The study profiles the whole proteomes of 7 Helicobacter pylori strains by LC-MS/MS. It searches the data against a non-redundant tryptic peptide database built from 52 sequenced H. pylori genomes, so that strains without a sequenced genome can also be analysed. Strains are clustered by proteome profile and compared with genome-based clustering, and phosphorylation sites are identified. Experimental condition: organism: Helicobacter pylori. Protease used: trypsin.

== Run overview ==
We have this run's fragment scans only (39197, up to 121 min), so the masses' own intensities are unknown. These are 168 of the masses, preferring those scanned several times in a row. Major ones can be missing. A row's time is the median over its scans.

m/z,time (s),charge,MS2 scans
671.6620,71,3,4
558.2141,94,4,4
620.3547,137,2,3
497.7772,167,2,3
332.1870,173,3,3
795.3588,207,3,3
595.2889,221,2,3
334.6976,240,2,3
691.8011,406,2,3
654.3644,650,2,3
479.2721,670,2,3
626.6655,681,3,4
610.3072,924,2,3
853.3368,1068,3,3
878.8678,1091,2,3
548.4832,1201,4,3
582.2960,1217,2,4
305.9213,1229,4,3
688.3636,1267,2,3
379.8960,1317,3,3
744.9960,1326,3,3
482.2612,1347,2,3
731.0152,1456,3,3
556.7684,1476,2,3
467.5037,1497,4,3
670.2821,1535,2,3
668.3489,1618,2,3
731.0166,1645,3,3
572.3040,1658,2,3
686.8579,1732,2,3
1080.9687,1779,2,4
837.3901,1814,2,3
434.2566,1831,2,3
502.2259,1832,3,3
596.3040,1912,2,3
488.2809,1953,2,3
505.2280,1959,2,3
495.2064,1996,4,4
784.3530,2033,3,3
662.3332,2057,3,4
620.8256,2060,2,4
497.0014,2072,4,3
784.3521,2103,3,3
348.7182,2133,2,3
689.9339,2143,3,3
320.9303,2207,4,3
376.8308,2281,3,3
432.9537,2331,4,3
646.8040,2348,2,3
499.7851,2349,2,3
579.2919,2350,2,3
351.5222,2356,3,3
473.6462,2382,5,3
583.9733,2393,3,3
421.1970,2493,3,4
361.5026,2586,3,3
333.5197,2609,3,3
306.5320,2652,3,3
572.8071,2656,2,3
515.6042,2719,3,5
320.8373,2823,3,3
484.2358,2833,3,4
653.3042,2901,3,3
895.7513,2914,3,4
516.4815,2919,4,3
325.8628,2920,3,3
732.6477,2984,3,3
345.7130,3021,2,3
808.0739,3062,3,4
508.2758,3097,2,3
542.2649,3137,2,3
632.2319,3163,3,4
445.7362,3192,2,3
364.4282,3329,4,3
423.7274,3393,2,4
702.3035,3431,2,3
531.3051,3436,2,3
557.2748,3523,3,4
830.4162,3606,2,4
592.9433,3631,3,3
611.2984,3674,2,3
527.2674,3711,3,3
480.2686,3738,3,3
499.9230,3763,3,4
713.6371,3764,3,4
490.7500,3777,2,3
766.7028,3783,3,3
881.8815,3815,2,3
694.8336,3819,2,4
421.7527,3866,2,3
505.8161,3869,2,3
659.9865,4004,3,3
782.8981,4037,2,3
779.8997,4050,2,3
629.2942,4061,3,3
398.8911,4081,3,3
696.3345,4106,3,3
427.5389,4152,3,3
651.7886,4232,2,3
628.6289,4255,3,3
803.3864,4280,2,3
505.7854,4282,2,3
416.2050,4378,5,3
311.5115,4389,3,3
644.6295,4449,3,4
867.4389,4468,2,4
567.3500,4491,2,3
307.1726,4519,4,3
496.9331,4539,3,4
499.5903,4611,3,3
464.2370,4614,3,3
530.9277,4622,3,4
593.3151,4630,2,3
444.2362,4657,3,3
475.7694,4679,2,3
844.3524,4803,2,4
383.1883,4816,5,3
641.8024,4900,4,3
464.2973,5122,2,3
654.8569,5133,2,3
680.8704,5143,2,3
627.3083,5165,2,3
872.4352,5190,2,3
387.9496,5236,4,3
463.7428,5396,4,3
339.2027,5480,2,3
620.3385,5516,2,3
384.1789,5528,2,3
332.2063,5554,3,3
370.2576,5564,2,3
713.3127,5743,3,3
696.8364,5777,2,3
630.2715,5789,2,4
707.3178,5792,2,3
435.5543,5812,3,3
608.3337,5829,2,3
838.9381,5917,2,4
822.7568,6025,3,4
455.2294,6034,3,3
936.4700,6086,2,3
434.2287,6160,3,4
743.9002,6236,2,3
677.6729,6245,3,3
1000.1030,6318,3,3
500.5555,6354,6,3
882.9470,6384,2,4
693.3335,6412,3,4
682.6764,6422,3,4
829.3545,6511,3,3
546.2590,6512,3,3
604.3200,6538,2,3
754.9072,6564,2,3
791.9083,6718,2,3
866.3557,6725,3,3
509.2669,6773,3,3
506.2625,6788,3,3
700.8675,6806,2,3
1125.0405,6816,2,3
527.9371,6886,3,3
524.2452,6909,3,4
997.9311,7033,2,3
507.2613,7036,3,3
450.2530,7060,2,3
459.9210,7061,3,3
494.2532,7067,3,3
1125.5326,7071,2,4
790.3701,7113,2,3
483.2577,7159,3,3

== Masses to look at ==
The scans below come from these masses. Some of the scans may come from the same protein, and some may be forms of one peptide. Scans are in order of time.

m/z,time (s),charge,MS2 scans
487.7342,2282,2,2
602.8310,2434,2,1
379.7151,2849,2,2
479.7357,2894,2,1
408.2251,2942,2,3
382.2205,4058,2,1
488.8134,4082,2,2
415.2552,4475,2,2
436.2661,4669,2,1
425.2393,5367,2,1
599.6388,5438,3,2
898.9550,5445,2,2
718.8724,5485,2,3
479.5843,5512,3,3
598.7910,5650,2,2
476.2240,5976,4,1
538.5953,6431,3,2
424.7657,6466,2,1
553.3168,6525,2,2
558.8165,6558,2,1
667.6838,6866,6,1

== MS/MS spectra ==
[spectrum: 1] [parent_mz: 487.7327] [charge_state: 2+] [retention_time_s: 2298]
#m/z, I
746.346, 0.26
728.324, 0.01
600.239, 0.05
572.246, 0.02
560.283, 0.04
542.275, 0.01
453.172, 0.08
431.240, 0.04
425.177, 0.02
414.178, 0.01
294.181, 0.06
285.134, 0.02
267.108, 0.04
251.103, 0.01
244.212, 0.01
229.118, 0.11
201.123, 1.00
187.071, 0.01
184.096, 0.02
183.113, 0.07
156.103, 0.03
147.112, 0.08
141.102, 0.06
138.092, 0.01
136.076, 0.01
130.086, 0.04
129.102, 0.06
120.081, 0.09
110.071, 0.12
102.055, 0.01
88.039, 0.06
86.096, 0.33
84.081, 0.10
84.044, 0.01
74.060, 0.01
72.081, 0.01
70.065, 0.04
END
Match: DLGEEHFK
P(correct): 0.85
Not ruled out: other (prob. 0.15)
Fragment ions: {"147.11": "y1+", "294.18": "y2+", "431.24": "y3+", "560.28": "y4+", "746.35": "y6+", "229.12": "b2+", "129.10": "y1-H2O+", "130.09": "y1-NH3+", "542.28": "y4-H2O+", "88.04": "a1+", "201.12": "a2+", "187.07": "int(GE)", "267.11": "int(EH)", "285.13": "int(HF)", "414.18": "int(EHF)", "453.17": "int(GEEH)", "84.04": "imm. E-H2O", "84.08": "imm. K-NH3", "86.10": "imm. L/I", "102.06": "imm. E", "110.07": "imm. H", "120.08": "imm. F"}

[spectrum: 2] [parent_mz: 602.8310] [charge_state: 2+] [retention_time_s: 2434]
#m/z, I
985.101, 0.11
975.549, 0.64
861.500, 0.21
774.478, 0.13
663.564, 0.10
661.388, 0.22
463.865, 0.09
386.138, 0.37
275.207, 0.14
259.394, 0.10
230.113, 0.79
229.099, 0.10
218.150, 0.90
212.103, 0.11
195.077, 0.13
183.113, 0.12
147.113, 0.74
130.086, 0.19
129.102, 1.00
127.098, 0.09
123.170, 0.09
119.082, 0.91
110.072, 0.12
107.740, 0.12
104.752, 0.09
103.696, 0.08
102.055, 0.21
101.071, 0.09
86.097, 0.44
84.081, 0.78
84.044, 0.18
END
Match: TQNSLSDALKK
P(correct): 0.99
Fragment ions: {"147.11": "y1+", "275.21": "y2+", "661.39": "y6+", "774.48": "y7+", "861.50": "y8+", "975.55": "y9+", "230.11": "b2+", "129.10": "y1-H2O+", "130.09": "y1-NH3+", "212.10": "b2-H2O+", "84.04": "imm. Q-NH3", "84.08": "imm. K-NH3", "86.10": "imm. L/I", "101.07": "imm. Q"}

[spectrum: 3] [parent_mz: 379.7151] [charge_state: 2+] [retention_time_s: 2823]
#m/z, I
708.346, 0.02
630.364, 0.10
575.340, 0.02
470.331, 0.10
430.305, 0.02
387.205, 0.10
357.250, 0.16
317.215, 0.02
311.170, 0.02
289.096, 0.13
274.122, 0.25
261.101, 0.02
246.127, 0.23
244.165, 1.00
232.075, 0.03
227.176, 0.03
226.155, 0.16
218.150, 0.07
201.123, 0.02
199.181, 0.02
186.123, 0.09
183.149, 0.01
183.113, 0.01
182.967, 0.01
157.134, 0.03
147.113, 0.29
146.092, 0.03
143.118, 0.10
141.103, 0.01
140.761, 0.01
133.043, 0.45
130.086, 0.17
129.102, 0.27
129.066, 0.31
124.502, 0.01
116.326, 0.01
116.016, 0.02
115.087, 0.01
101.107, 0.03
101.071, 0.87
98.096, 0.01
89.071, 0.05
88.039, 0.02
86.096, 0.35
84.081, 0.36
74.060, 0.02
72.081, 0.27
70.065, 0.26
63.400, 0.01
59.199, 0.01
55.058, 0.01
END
Match: GAC(cam)LLPK
P(correct): 0.99
Fragment ions: {"147.11": "y1+", "244.17": "y2+", "357.25": "y3+", "470.33": "y4+", "630.36": "y5+", "129.07": "b2+", "289.10": "b3+", "129.10": "y1-H2O+", "130.09": "y1-NH3+", "226.16": "y2-H2O+", "101.07": "a2+", "261.10": "a3+", "199.18": "int(LL-CO)", "227.18": "int(LL)", "232.08": "int(AC(cam))", "246.13": "int(C(cam)L-CO)", "274.12": "int(C(cam)L)", "387.21": "int(C(cam)LL)", "70.07": "imm. P", "84.08": "imm. K-NH3", "86.10": "imm. L/I", "101.11": "imm. K", "133.04": "imm. C(cam)"}

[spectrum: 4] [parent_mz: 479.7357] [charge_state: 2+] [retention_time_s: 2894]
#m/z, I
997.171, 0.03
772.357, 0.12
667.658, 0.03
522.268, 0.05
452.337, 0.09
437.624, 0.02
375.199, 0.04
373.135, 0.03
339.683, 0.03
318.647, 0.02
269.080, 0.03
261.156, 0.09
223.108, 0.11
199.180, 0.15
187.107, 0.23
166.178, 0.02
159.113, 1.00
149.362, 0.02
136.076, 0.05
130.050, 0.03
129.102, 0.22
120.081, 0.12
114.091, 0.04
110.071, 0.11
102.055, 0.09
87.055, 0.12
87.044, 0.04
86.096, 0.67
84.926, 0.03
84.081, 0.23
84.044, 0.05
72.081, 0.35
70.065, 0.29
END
Match: SVSYFNNK
P(correct): 0.75
Not ruled out: other (prob. 0.25)
Fragment ions: {"261.16": "y2+", "375.20": "y3+", "522.27": "y4+", "772.36": "y6+", "187.11": "b2+", "129.10": "y1-H2O+", "159.11": "a2+", "72.08": "imm. V", "84.08": "imm. K-NH3", "87.06": "imm. N", "120.08": "imm. F", "136.08": "imm. Y"}

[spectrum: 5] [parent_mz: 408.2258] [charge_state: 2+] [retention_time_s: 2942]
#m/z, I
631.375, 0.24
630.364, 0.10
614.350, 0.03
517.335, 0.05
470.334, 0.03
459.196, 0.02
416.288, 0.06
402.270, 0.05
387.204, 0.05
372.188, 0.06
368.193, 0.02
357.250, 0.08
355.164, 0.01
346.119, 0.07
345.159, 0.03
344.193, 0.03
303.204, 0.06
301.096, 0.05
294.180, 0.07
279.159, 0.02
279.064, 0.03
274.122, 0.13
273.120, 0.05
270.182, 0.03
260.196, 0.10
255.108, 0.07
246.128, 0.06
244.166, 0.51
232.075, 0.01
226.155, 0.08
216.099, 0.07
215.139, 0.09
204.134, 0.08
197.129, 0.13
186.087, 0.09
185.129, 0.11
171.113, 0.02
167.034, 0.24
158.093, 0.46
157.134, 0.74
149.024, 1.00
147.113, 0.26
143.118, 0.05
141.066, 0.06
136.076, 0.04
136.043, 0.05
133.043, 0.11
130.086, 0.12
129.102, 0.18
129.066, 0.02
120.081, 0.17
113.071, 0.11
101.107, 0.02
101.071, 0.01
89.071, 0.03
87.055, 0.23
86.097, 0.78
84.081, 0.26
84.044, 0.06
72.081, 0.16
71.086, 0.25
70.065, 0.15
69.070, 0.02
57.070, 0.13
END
Against scan 3, the neutral mass is about 57.02 Da heavier. Shared peaks include that scan's y1+, y2+, y3+, y4+ and y5+. Moved by the same mass: scan 3's b2+ to 186.09, b3+ to 346.12.
Match: (cam)-GAC(cam)LLPK
P(correct): 0.70
Not ruled out: other (prob. 0.30)
Fragment ions: {"147.11": "y1+", "244.17": "y2+", "357.25": "y3+", "470.33": "y4+", "630.36": "y5+", "186.09": "b2+", "346.12": "b3+", "129.10": "y1-H2O+", "130.09": "y1-NH3+", "226.16": "y2-H2O+", "87.06": "a1+", "158.09": "a2+", "345.16": "int(AC(cam)L)", "387.20": "int(C(cam)LL)", "70.07": "imm. P", "84.08": "imm. K-NH3", "86.10": "imm. L/I", "101.11": "imm. K", "133.04": "imm. C(cam)"}

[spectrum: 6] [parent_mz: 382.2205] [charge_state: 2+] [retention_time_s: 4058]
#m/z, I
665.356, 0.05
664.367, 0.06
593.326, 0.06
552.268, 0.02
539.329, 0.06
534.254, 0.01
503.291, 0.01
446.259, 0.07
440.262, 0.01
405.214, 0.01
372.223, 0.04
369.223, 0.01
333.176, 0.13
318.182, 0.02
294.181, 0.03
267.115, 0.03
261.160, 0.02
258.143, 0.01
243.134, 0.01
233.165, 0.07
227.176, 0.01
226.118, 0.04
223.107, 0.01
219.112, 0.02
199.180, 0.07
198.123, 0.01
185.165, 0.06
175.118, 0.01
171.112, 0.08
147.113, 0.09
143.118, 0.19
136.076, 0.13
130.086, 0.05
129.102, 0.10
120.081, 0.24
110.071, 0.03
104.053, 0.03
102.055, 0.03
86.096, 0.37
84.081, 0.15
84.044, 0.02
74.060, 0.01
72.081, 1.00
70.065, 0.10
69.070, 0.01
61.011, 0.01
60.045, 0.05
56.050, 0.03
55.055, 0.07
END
Match: VAFIGEK
P(correct): 0.98
Fragment ions: {"147.11": "y1+", "333.18": "y3+", "446.26": "y4+", "593.33": "y5+", "664.37": "y6+", "171.11": "b2+", "318.18": "b3+", "129.10": "y1-H2O+", "130.09": "y1-NH3+", "258.14": "y2-H2O+", "143.12": "a2+", "219.11": "int(AF)", "233.17": "int(FI-CO)", "261.16": "int(FI)", "72.08": "imm. V", "84.04": "imm. E-H2O", "84.08": "imm. K-NH3", "86.10": "imm. L/I", "102.06": "imm. E", "120.08": "imm. F"}

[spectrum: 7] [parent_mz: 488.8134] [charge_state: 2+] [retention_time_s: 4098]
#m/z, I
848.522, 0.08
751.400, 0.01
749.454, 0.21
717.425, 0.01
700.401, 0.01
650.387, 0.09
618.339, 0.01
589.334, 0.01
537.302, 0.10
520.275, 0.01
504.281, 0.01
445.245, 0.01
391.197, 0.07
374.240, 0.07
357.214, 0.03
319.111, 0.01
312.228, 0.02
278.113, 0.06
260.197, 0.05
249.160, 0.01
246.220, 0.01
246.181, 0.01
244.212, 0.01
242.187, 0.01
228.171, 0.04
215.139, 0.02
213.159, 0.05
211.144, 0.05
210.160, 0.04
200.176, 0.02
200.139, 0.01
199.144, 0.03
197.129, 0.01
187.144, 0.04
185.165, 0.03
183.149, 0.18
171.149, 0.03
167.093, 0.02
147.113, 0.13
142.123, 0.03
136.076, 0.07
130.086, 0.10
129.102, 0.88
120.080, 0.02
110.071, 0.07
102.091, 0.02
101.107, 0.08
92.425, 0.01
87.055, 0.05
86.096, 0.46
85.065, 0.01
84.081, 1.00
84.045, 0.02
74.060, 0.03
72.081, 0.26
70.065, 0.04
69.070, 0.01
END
Match: KVVLYNIK
P(correct): 0.99
Fragment ions: {"147.11": "y1+", "260.20": "y2+", "374.24": "y3+", "537.30": "y4+", "650.39": "y5+", "749.45": "y6+", "848.52": "y7+", "228.17": "b2+", "717.43": "b6+", "129.10": "y1-H2O+", "130.09": "y1-NH3+", "242.19": "y2-H2O+", "357.21": "y3-NH3+", "520.28": "y4-NH3+", "210.16": "b2-H2O+", "211.14": "b2-NH3+", "700.40": "b6-NH3+", "101.11": "a1+", "200.18": "a2+", "312.23": "int(VVL)", "391.20": "int(LYN)", "504.28": "int(LYNI)", "72.08": "imm. V", "84.08": "imm. K-NH3", "86.10": "imm. L/I", "87.06": "imm. N", "136.08": "imm. Y"}

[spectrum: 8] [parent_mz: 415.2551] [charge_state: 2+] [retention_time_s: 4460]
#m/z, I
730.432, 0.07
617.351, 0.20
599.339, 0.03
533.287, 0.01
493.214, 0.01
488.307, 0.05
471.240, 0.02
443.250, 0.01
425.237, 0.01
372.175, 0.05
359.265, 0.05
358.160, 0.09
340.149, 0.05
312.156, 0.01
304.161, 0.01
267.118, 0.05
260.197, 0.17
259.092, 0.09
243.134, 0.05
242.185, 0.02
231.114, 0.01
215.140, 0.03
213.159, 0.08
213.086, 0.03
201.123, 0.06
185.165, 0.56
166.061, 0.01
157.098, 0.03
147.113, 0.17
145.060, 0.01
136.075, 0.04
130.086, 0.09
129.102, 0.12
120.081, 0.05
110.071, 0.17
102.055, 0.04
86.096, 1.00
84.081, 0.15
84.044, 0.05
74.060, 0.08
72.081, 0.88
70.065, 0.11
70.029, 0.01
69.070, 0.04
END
Match: VIEEVLK
P(correct): 0.99
Fragment ions: {"147.11": "y1+", "260.20": "y2+", "359.27": "y3+", "488.31": "y4+", "617.35": "y5+", "730.43": "y6+", "213.16": "b2+", "471.24": "b4+", "129.10": "y1-H2O+", "130.09": "y1-NH3+", "242.19": "y2-H2O+", "599.34": "y5-H2O+", "185.17": "a2+", "443.25": "a4+", "215.14": "int(IE-CO)", "243.13": "int(IE)", "259.09": "int(EE)", "340.15": "int(EEV-H2O)", "358.16": "int(EEV)", "372.18": "int(IEE)", "72.08": "imm. V", "84.04": "imm. E-H2O", "84.08": "imm. K-NH3", "86.10": "imm. L/I", "102.06": "imm. E"}

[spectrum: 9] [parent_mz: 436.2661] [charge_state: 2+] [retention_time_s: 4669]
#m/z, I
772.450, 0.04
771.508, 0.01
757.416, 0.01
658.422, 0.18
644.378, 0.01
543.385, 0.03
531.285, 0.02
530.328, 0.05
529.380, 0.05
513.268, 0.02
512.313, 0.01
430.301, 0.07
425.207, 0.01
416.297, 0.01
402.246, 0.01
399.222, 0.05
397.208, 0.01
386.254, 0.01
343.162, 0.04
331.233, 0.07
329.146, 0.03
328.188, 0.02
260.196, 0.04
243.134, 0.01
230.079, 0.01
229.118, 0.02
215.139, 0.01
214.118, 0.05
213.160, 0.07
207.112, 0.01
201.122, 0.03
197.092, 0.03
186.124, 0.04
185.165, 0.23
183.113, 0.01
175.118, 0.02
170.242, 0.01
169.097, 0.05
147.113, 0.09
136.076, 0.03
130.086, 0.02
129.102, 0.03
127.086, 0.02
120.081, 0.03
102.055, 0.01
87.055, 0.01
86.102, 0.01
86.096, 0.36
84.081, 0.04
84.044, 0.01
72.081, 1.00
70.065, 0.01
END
Match: VNDIVAIK
P(correct): 0.99
Fragment ions: {"147.11": "y1+", "260.20": "y2+", "331.23": "y3+", "430.30": "y4+", "543.39": "y5+", "772.45": "y7+", "214.12": "b2+", "329.15": "b3+", "129.10": "y1-H2O+", "130.09": "y1-NH3+", "197.09": "b2-NH3+", "186.12": "a2+", "201.12": "int(DI-CO)", "229.12": "int(DI)", "230.08": "int(ND)", "328.19": "int(DIV)", "343.16": "int(NDI)", "399.22": "int(DIVA)", "72.08": "imm. V", "84.08": "imm. K-NH3", "86.10": "imm. L/I", "87.06": "imm. N"}
Probable co-eluting peptide: VLEILRK, charge 2, m/z 435.79; its peaks: b2+ 213.16, y3+ 416.30, y4+ 529.38, y5+ 658.42, y6+ 771.51

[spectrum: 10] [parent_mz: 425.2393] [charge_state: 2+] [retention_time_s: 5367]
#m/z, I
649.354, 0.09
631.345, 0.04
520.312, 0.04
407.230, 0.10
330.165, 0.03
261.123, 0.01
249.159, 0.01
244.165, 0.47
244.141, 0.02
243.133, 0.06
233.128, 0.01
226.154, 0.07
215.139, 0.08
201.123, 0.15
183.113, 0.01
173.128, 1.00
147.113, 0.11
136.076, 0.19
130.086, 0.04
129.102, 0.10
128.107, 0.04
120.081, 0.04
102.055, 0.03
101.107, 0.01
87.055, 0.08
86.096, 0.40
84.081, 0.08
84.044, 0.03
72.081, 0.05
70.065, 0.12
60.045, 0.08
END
Match: SLEIYPK
P(correct): 0.99
Fragment ions: {"147.11": "y1+", "244.17": "y2+", "407.23": "y3+", "520.31": "y4+", "649.35": "y5+", "201.12": "b2+", "330.17": "b3+", "129.10": "y1-H2O+", "130.09": "y1-NH3+", "226.15": "y2-H2O+", "631.35": "y5-H2O+", "183.11": "b2-H2O+", "60.05": "a1+", "173.13": "a2+", "215.14": "int(LE-CO)", "233.13": "int(YP-CO)", "243.13": "int(LE)", "261.12": "int(YP)", "70.07": "imm. P", "84.04": "imm. E-H2O", "84.08": "imm. K-NH3", "86.10": "imm. L/I", "101.11": "imm. K", "102.06": "imm. E", "136.08": "imm. Y"}

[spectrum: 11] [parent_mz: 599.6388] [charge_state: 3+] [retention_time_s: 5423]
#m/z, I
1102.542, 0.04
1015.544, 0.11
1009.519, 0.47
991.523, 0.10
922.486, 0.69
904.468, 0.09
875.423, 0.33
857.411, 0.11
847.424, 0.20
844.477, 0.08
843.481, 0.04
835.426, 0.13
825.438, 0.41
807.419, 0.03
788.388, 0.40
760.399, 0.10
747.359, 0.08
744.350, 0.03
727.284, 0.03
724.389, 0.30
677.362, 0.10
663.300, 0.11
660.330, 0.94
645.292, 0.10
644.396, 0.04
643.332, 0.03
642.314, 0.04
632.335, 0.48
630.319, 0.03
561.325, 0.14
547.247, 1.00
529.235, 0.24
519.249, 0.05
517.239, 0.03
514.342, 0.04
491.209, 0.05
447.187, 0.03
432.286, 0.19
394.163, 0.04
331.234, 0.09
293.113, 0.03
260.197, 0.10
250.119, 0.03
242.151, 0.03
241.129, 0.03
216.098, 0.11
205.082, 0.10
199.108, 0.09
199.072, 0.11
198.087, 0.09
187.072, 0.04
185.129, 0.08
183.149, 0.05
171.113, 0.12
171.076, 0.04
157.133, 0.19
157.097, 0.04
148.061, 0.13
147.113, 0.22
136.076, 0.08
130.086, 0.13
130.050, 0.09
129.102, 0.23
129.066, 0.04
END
Match: TRDSSIQSPTYETALK
P(correct): 0.99
Fragment ions: {"147.11": "y1+", "260.20": "y2+", "331.23": "y3+", "432.29": "y4+", "561.33": "y5+", "724.39": "y6+", "825.44": "y7+", "922.49": "y8+", "1009.52": "y9+", "547.25": "b5+", "660.33": "b6+", "788.39": "b7+", "875.42": "b8+", "129.10": "y1-H2O+", "130.09": "y1-NH3+", "807.42": "y7-H2O+", "241.13": "b2-NH3+", "529.24": "b5-H2O+", "857.41": "b8-H2O+", "519.25": "a5+", "632.34": "a6+", "760.40": "a7+", "847.42": "a8+", "157.13": "int(AL-CO)", "171.11": "int(PT-CO)", "185.13": "int(AL)", "198.09": "int(QS-H2O)", "199.11": "int(PT)", "216.10": "int(QS)", "242.15": "int(IQ)", "293.11": "int(YE)", "394.16": "int(TYE)", "663.30": "int(PTYETA)", "136.08": "imm. Y"}

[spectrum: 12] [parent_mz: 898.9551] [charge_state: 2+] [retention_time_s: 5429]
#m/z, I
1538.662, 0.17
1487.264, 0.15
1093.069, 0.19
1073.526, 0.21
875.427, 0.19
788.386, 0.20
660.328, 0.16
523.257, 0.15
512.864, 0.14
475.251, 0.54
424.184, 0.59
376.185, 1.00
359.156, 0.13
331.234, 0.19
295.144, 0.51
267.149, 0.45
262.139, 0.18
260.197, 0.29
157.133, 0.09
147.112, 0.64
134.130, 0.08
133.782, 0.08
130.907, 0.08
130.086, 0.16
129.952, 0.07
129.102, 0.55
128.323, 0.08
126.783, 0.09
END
The same neutral mass as scan 11, in a different charge state and at about the same time. Recurring here: that scan's b6+, b7+, b8+, y1+, y2+ and y3+.
Match: TRDSSIQSPTYETALK
P(correct): 0.90
Fragment ions: {"147.11": "y1+", "260.20": "y2+", "331.23": "y3+", "660.33": "b6+", "788.39": "b7+", "875.43": "b8+", "1073.53": "b10+", "129.10": "y1-H2O+", "130.09": "y1-NH3+"}

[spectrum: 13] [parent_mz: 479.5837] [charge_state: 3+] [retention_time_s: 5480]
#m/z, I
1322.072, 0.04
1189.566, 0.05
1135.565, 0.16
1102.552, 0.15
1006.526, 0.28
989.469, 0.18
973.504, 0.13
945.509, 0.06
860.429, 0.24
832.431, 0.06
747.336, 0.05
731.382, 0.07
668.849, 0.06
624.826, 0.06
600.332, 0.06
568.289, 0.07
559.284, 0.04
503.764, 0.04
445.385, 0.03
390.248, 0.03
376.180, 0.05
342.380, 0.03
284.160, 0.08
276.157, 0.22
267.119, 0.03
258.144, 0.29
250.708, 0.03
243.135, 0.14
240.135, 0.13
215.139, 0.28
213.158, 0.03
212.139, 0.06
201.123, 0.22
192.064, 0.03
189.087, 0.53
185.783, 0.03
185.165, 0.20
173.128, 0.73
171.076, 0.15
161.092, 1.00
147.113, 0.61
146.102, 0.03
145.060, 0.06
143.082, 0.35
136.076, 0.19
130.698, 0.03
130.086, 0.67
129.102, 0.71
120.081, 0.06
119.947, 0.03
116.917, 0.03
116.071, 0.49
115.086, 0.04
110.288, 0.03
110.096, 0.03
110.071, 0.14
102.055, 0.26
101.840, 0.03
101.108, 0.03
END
Match: TSLESYRGPGLEK
P(correct): 0.99
Fragment ions: {"147.11": "y1+", "276.16": "y2+", "600.33": "y6+", "1006.53": "y9+", "503.76": "y9++", "1135.57": "y10+", "568.29": "y10++", "624.83": "y11++", "189.09": "b2+", "129.10": "y1-H2O+", "130.09": "y1-NH3+", "258.14": "y2-H2O+", "559.28": "y10-H2O++", "171.08": "b2-H2O+", "284.16": "b3-H2O+", "161.09": "a2+", "173.13": "int(SL-CO)", "201.12": "int(SL)", "215.14": "int(LE-CO)", "243.14": "int(LE)", "101.11": "imm. K", "102.06": "imm. E", "136.08": "imm. Y"}

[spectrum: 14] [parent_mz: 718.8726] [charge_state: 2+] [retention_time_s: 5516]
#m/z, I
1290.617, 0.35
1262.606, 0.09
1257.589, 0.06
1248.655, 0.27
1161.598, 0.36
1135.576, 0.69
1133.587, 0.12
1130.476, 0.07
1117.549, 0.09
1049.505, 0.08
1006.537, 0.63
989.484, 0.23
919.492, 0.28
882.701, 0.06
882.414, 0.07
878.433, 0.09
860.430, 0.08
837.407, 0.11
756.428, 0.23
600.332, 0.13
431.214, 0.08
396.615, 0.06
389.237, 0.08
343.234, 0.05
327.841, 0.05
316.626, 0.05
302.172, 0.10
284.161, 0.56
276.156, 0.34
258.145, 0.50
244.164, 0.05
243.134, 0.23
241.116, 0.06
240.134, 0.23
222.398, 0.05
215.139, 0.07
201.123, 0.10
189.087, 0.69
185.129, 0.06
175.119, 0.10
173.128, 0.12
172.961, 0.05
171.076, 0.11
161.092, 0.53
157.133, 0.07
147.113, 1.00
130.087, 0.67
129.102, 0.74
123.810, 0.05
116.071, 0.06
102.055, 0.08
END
Same neutral mass as scan 13, at another charge. The peaks in common include that scan's b2+, y1+, y2+, y6+, y9+ and y10+.
Match: TSLESYRGPGLEK
P(correct): 0.99
Fragment ions: {"147.11": "y1+", "276.16": "y2+", "389.24": "y3+", "600.33": "y6+", "756.43": "y7+", "919.49": "y8+", "1006.54": "y9+", "1135.58": "y10+", "1248.66": "y11+", "189.09": "b2+", "302.17": "b3+", "431.21": "b4+", "837.41": "b7+", "1161.60": "b11+", "1290.62": "b12+", "129.10": "y1-H2O+", "130.09": "y1-NH3+", "258.15": "y2-H2O+", "1117.55": "y10-H2O+", "171.08": "b2-H2O+", "284.16": "b3-H2O+", "161.09": "a2+", "173.13": "int(SL-CO)", "201.12": "int(SL)", "215.14": "int(LE-CO)", "243.13": "int(LE)", "102.06": "imm. E"}

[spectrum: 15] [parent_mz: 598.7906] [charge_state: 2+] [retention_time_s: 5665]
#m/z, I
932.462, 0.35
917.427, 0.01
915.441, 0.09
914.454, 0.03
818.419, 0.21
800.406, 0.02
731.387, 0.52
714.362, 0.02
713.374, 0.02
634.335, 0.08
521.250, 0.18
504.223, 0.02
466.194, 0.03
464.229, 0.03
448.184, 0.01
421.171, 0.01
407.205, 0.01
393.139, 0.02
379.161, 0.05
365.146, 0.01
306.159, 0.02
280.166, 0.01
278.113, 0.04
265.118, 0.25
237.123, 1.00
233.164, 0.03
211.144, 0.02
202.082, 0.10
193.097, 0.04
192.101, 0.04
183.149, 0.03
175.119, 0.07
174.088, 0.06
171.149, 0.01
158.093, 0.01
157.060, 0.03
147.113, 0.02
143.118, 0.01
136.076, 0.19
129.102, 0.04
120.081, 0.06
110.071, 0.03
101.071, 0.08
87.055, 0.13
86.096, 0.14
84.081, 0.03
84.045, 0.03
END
Match: TYNSPLGGTMR
P(correct): 0.99
Fragment ions: {"175.12": "y1+", "306.16": "y2+", "407.21": "y3+", "464.23": "y4+", "521.25": "y5+", "634.34": "y6+", "731.39": "y7+", "818.42": "y8+", "932.46": "y9+", "265.12": "b2+", "379.16": "b3+", "466.19": "b4+", "158.09": "y1-NH3+", "504.22": "y5-NH3+", "713.37": "y7-H2O+", "714.36": "y7-NH3+", "800.41": "y8-H2O+", "914.45": "y9-H2O+", "915.44": "y9-NH3+", "448.18": "b4-H2O+", "237.12": "a2+", "174.09": "int(NS-CO)", "183.15": "int(PL-CO)", "202.08": "int(NS)", "211.14": "int(PL)", "278.11": "int(YN)", "365.15": "int(YNS)", "86.10": "imm. L/I", "87.06": "imm. N", "136.08": "imm. Y"}

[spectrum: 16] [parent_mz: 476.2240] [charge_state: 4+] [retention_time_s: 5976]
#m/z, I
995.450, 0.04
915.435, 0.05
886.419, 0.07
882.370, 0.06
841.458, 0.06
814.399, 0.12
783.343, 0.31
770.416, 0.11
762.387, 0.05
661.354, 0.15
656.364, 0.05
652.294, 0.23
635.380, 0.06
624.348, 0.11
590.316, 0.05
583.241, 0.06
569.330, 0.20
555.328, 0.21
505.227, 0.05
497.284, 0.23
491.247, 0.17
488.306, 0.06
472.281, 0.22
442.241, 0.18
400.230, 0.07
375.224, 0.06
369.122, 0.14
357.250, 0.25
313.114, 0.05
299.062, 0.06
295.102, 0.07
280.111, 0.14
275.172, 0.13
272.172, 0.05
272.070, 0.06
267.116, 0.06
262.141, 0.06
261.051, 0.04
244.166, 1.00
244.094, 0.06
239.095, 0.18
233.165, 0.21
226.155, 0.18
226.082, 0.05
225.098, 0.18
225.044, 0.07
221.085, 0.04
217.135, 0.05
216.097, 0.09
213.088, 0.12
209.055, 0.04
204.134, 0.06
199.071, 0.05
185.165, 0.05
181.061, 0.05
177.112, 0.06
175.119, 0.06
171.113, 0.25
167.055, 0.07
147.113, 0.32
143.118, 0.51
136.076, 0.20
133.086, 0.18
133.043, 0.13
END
Match: NEC(cam)FLSHKDDSPDLPK
P(correct): 0.98
Fragment ions: {"147.11": "y1+", "244.17": "y2+", "357.25": "y3+", "472.28": "y4+", "569.33": "y5+", "656.36": "y6+", "886.42": "y8+", "244.09": "b2+", "226.16": "y2-H2O+", "226.08": "b2-H2O+", "216.10": "a2+", "133.04": "imm. C(cam)"}

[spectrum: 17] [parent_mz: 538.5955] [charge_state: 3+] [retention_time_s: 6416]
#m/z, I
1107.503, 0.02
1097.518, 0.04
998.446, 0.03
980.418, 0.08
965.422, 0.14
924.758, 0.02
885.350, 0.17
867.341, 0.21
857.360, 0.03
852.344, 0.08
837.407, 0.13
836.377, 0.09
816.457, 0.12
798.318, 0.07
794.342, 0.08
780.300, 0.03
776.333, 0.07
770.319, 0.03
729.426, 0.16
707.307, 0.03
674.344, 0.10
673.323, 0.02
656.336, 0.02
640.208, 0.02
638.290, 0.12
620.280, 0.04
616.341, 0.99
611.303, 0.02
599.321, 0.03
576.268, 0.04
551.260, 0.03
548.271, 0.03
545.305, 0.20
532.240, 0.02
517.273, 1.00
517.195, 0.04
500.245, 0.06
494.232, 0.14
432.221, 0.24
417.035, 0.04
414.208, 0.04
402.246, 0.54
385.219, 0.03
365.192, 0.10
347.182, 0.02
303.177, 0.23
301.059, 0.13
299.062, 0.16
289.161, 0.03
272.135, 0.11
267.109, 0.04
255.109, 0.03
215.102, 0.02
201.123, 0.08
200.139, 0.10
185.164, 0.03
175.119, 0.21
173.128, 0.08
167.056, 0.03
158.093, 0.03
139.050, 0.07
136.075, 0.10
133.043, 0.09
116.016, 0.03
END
Match: NIHEGSC(cam)SLVDLNR
P(correct): 0.99
Fragment ions: {"175.12": "y1+", "289.16": "y2+", "402.25": "y3+", "517.27": "y4+", "616.34": "y5+", "729.43": "y6+", "816.46": "y7+", "365.19": "b3+", "494.23": "b4+", "551.26": "b5+", "638.29": "b6+", "798.32": "b7+", "885.35": "b8+", "158.09": "y1-NH3+", "272.14": "y2-NH3+", "385.22": "y3-NH3+", "500.25": "y4-NH3+", "599.32": "y5-NH3+", "347.18": "b3-H2O+", "620.28": "b6-H2O+", "867.34": "b8-H2O+", "980.42": "b9-H2O+", "200.14": "a2+", "770.32": "a7+", "857.36": "a8+", "173.13": "int(SL-CO)", "201.12": "int(SL)", "215.10": "int(VD)", "267.11": "int(HE)", "133.04": "imm. C(cam)"}

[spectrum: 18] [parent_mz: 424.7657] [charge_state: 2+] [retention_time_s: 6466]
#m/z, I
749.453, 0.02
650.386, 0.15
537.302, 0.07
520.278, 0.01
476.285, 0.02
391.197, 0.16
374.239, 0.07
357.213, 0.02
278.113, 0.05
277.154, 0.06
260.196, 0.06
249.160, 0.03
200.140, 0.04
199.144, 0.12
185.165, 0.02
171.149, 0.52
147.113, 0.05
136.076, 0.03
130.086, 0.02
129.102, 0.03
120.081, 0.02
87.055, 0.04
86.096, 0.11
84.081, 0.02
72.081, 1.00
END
Against scan 7, the neutral mass is about 128.10 Da lighter. Shared peaks include scan 7's y1+, y2+, y3+, y4+, y5+ and y6+.
Match: VVLYNIK
P(correct): 0.99
Fragment ions: {"147.11": "y1+", "260.20": "y2+", "374.24": "y3+", "537.30": "y4+", "650.39": "y5+", "749.45": "y6+", "199.14": "b2+", "129.10": "y1-H2O+", "130.09": "y1-NH3+", "357.21": "y3-NH3+", "520.28": "y4-NH3+", "171.15": "a2+", "249.16": "int(LY-CO)", "277.15": "int(LY)", "278.11": "int(YN)", "391.20": "int(LYN)", "72.08": "imm. V", "84.08": "imm. K-NH3", "86.10": "imm. L/I", "87.06": "imm. N", "136.08": "imm. Y"}

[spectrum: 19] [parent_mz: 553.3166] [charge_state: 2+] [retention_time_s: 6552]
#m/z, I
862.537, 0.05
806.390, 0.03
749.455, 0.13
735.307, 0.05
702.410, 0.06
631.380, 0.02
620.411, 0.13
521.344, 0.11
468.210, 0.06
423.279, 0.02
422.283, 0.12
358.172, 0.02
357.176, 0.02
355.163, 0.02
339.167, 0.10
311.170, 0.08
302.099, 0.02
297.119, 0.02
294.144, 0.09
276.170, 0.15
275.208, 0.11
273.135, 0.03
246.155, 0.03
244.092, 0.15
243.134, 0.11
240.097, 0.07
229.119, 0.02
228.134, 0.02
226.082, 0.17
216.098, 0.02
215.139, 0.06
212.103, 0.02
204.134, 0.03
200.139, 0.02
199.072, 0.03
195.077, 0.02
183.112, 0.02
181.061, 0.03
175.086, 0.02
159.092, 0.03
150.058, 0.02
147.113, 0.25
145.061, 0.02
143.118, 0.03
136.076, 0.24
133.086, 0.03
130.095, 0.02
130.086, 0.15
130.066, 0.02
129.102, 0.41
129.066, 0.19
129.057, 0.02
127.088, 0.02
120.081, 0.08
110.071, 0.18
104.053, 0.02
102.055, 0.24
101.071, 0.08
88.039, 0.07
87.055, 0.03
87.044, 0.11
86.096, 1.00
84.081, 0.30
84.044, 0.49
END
Match: ENLEVVFKK
P(correct): 0.99
Fragment ions: {"147.11": "y1+", "275.21": "y2+", "521.34": "y4+", "620.41": "y5+", "749.46": "y6+", "862.54": "y7+", "244.09": "b2+", "357.18": "b3+", "129.10": "y1-H2O+", "130.09": "y1-NH3+", "226.08": "b2-H2O+", "339.17": "b3-H2O+", "468.21": "b4-H2O+", "102.06": "a1+", "216.10": "a2+", "200.14": "int(NL-CO)", "215.14": "int(LE-CO)", "228.13": "int(NL)", "229.12": "int(EV)", "243.13": "int(LE)", "276.17": "int(FK)", "84.04": "imm. E-H2O", "84.08": "imm. K-NH3", "86.10": "imm. L/I", "87.06": "imm. N", "120.08": "imm. F"}

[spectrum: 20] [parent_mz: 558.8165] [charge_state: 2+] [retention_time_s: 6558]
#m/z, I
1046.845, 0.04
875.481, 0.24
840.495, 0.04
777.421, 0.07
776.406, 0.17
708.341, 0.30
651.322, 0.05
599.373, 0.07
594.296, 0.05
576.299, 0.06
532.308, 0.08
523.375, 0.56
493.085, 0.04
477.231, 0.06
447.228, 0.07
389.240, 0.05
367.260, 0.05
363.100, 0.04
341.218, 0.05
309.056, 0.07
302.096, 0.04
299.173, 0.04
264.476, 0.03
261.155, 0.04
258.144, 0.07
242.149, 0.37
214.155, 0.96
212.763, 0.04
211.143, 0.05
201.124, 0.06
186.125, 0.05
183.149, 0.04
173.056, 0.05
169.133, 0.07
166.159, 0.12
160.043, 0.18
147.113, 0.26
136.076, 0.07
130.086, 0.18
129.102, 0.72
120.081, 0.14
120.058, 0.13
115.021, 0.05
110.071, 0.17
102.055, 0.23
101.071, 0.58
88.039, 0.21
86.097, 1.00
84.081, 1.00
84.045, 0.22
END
Match: not identified

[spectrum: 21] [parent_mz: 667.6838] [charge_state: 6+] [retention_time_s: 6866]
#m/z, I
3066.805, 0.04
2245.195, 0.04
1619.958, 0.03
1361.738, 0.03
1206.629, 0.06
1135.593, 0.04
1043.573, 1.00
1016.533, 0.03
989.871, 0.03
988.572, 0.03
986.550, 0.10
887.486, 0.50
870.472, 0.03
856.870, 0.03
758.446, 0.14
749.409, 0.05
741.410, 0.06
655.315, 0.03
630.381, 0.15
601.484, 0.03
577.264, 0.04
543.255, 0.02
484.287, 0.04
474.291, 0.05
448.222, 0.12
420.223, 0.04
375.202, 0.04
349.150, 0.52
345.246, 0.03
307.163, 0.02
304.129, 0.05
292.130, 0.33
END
Match: GLDFLIVEVGGTVGDMEGM(ox)FYLEAIRQLKLELGNEK selected as M+1
P(correct): 0.20
Not ruled out: GLDFLIVEVGGTVGDM(ox)EGMFYLEAIRQLKLELGNEK selected as M+1 (prob. 0.15); other (prob. 0.65)
Positional isomers that this scan does not fully resolve.
Fragment ions, taking the likeliest candidate: {"758.45": "b7+", "887.49": "b8+", "986.55": "b9+", "1043.57": "b10+"}

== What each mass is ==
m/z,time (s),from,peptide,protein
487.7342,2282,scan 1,DLGEEHFK,"ALB of Bos taurus, a contaminant"
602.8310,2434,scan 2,TQNSLSDALKK,a variant or close relative of site-specific DNA-methyltransferase (adenine-specific) (A0AAW8XEM9)
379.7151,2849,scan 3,GAC(cam)LLPK,"ALB of Bos taurus, a contaminant"
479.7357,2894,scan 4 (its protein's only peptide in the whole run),SVSYFNNK (uncertain),"nth, if the peptide is right (rests on one peptide)"
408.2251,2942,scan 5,(cam)-GAC(cam)LLPK (uncertain),"ALB of Bos taurus, a contaminant, if the peptide is right"
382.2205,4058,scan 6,VAFIGEK,Uroporphyrinogen-III synthase (A0AAE7TRF2)
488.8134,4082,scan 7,KVVLYNIK,(Fe-S)-binding protein (A0AB37V004)
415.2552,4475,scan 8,VIEEVLK,gatB
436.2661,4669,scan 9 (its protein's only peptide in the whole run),VNDIVAIK,Pyruvate kinase (A0AAW8XEB6) (rests on one peptide)
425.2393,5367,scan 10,SLEIYPK,site-specific DNA-methyltransferase (adenine-specific) (A0AAW8XEM9)
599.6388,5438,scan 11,TRDSSIQSPTYETALK,a variant or close relative of kdsA
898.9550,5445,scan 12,TRDSSIQSPTYETALK,a variant or close relative of kdsA
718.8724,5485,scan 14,TSLESYRGPGLEK,kdsA
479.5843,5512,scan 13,TSLESYRGPGLEK,kdsA
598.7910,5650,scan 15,TYNSPLGGTMR,pyrG
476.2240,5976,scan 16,NEC(cam)FLSHKDDSPDLPK,"ALB of Bos taurus, a contaminant"
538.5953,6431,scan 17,NIHEGSC(cam)SLVDLNR,a variant or close relative of gatB
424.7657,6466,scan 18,VVLYNIK,(Fe-S)-binding protein (A0AB37V004)
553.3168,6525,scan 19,ENLEVVFKK,(Fe-S)-binding protein (A0AB37V004)
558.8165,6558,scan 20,not assigned,-
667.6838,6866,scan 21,GLDFLIVEVGGTVGDMEGM(ox)FYLEAIRQLKLELGNEK selected as M+1 (only a guess),"pyrG, if the peptide is right"

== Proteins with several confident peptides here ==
- Scans 1, 3 and 16: 3 peptides of Albumin (ALB, P02769, Bos taurus), a common contaminant. These scans cover residues 37-44, 123-138 and 198-204 of its 607 residues. Scan 5 may belong here too.
- Scans 2 and 10: 2 peptides of site-specific DNA-methyltransferase (adenine-specific) (RGC53_01915, A0AAW8XEM9) or of its close relatives.
- Scans 7, 18 and 19: 3 peptides of (Fe-S)-binding protein (EC547_03730, A0AB37V004). These scans cover residues 29-37 and 57-64 of its 242 residues.
- Scans 8 and 17: 2 peptides of Aspartyl/glutamyl-tRNA(Asn/Gln) amidotransferase subunit B (gatB, O25372) or of its close relatives.
- Scans 11, 12, 13 and 14: 2 peptides of 2-dehydro-3-deoxyphosphooctonate aldolase (kdsA, P56060) or of its close relatives.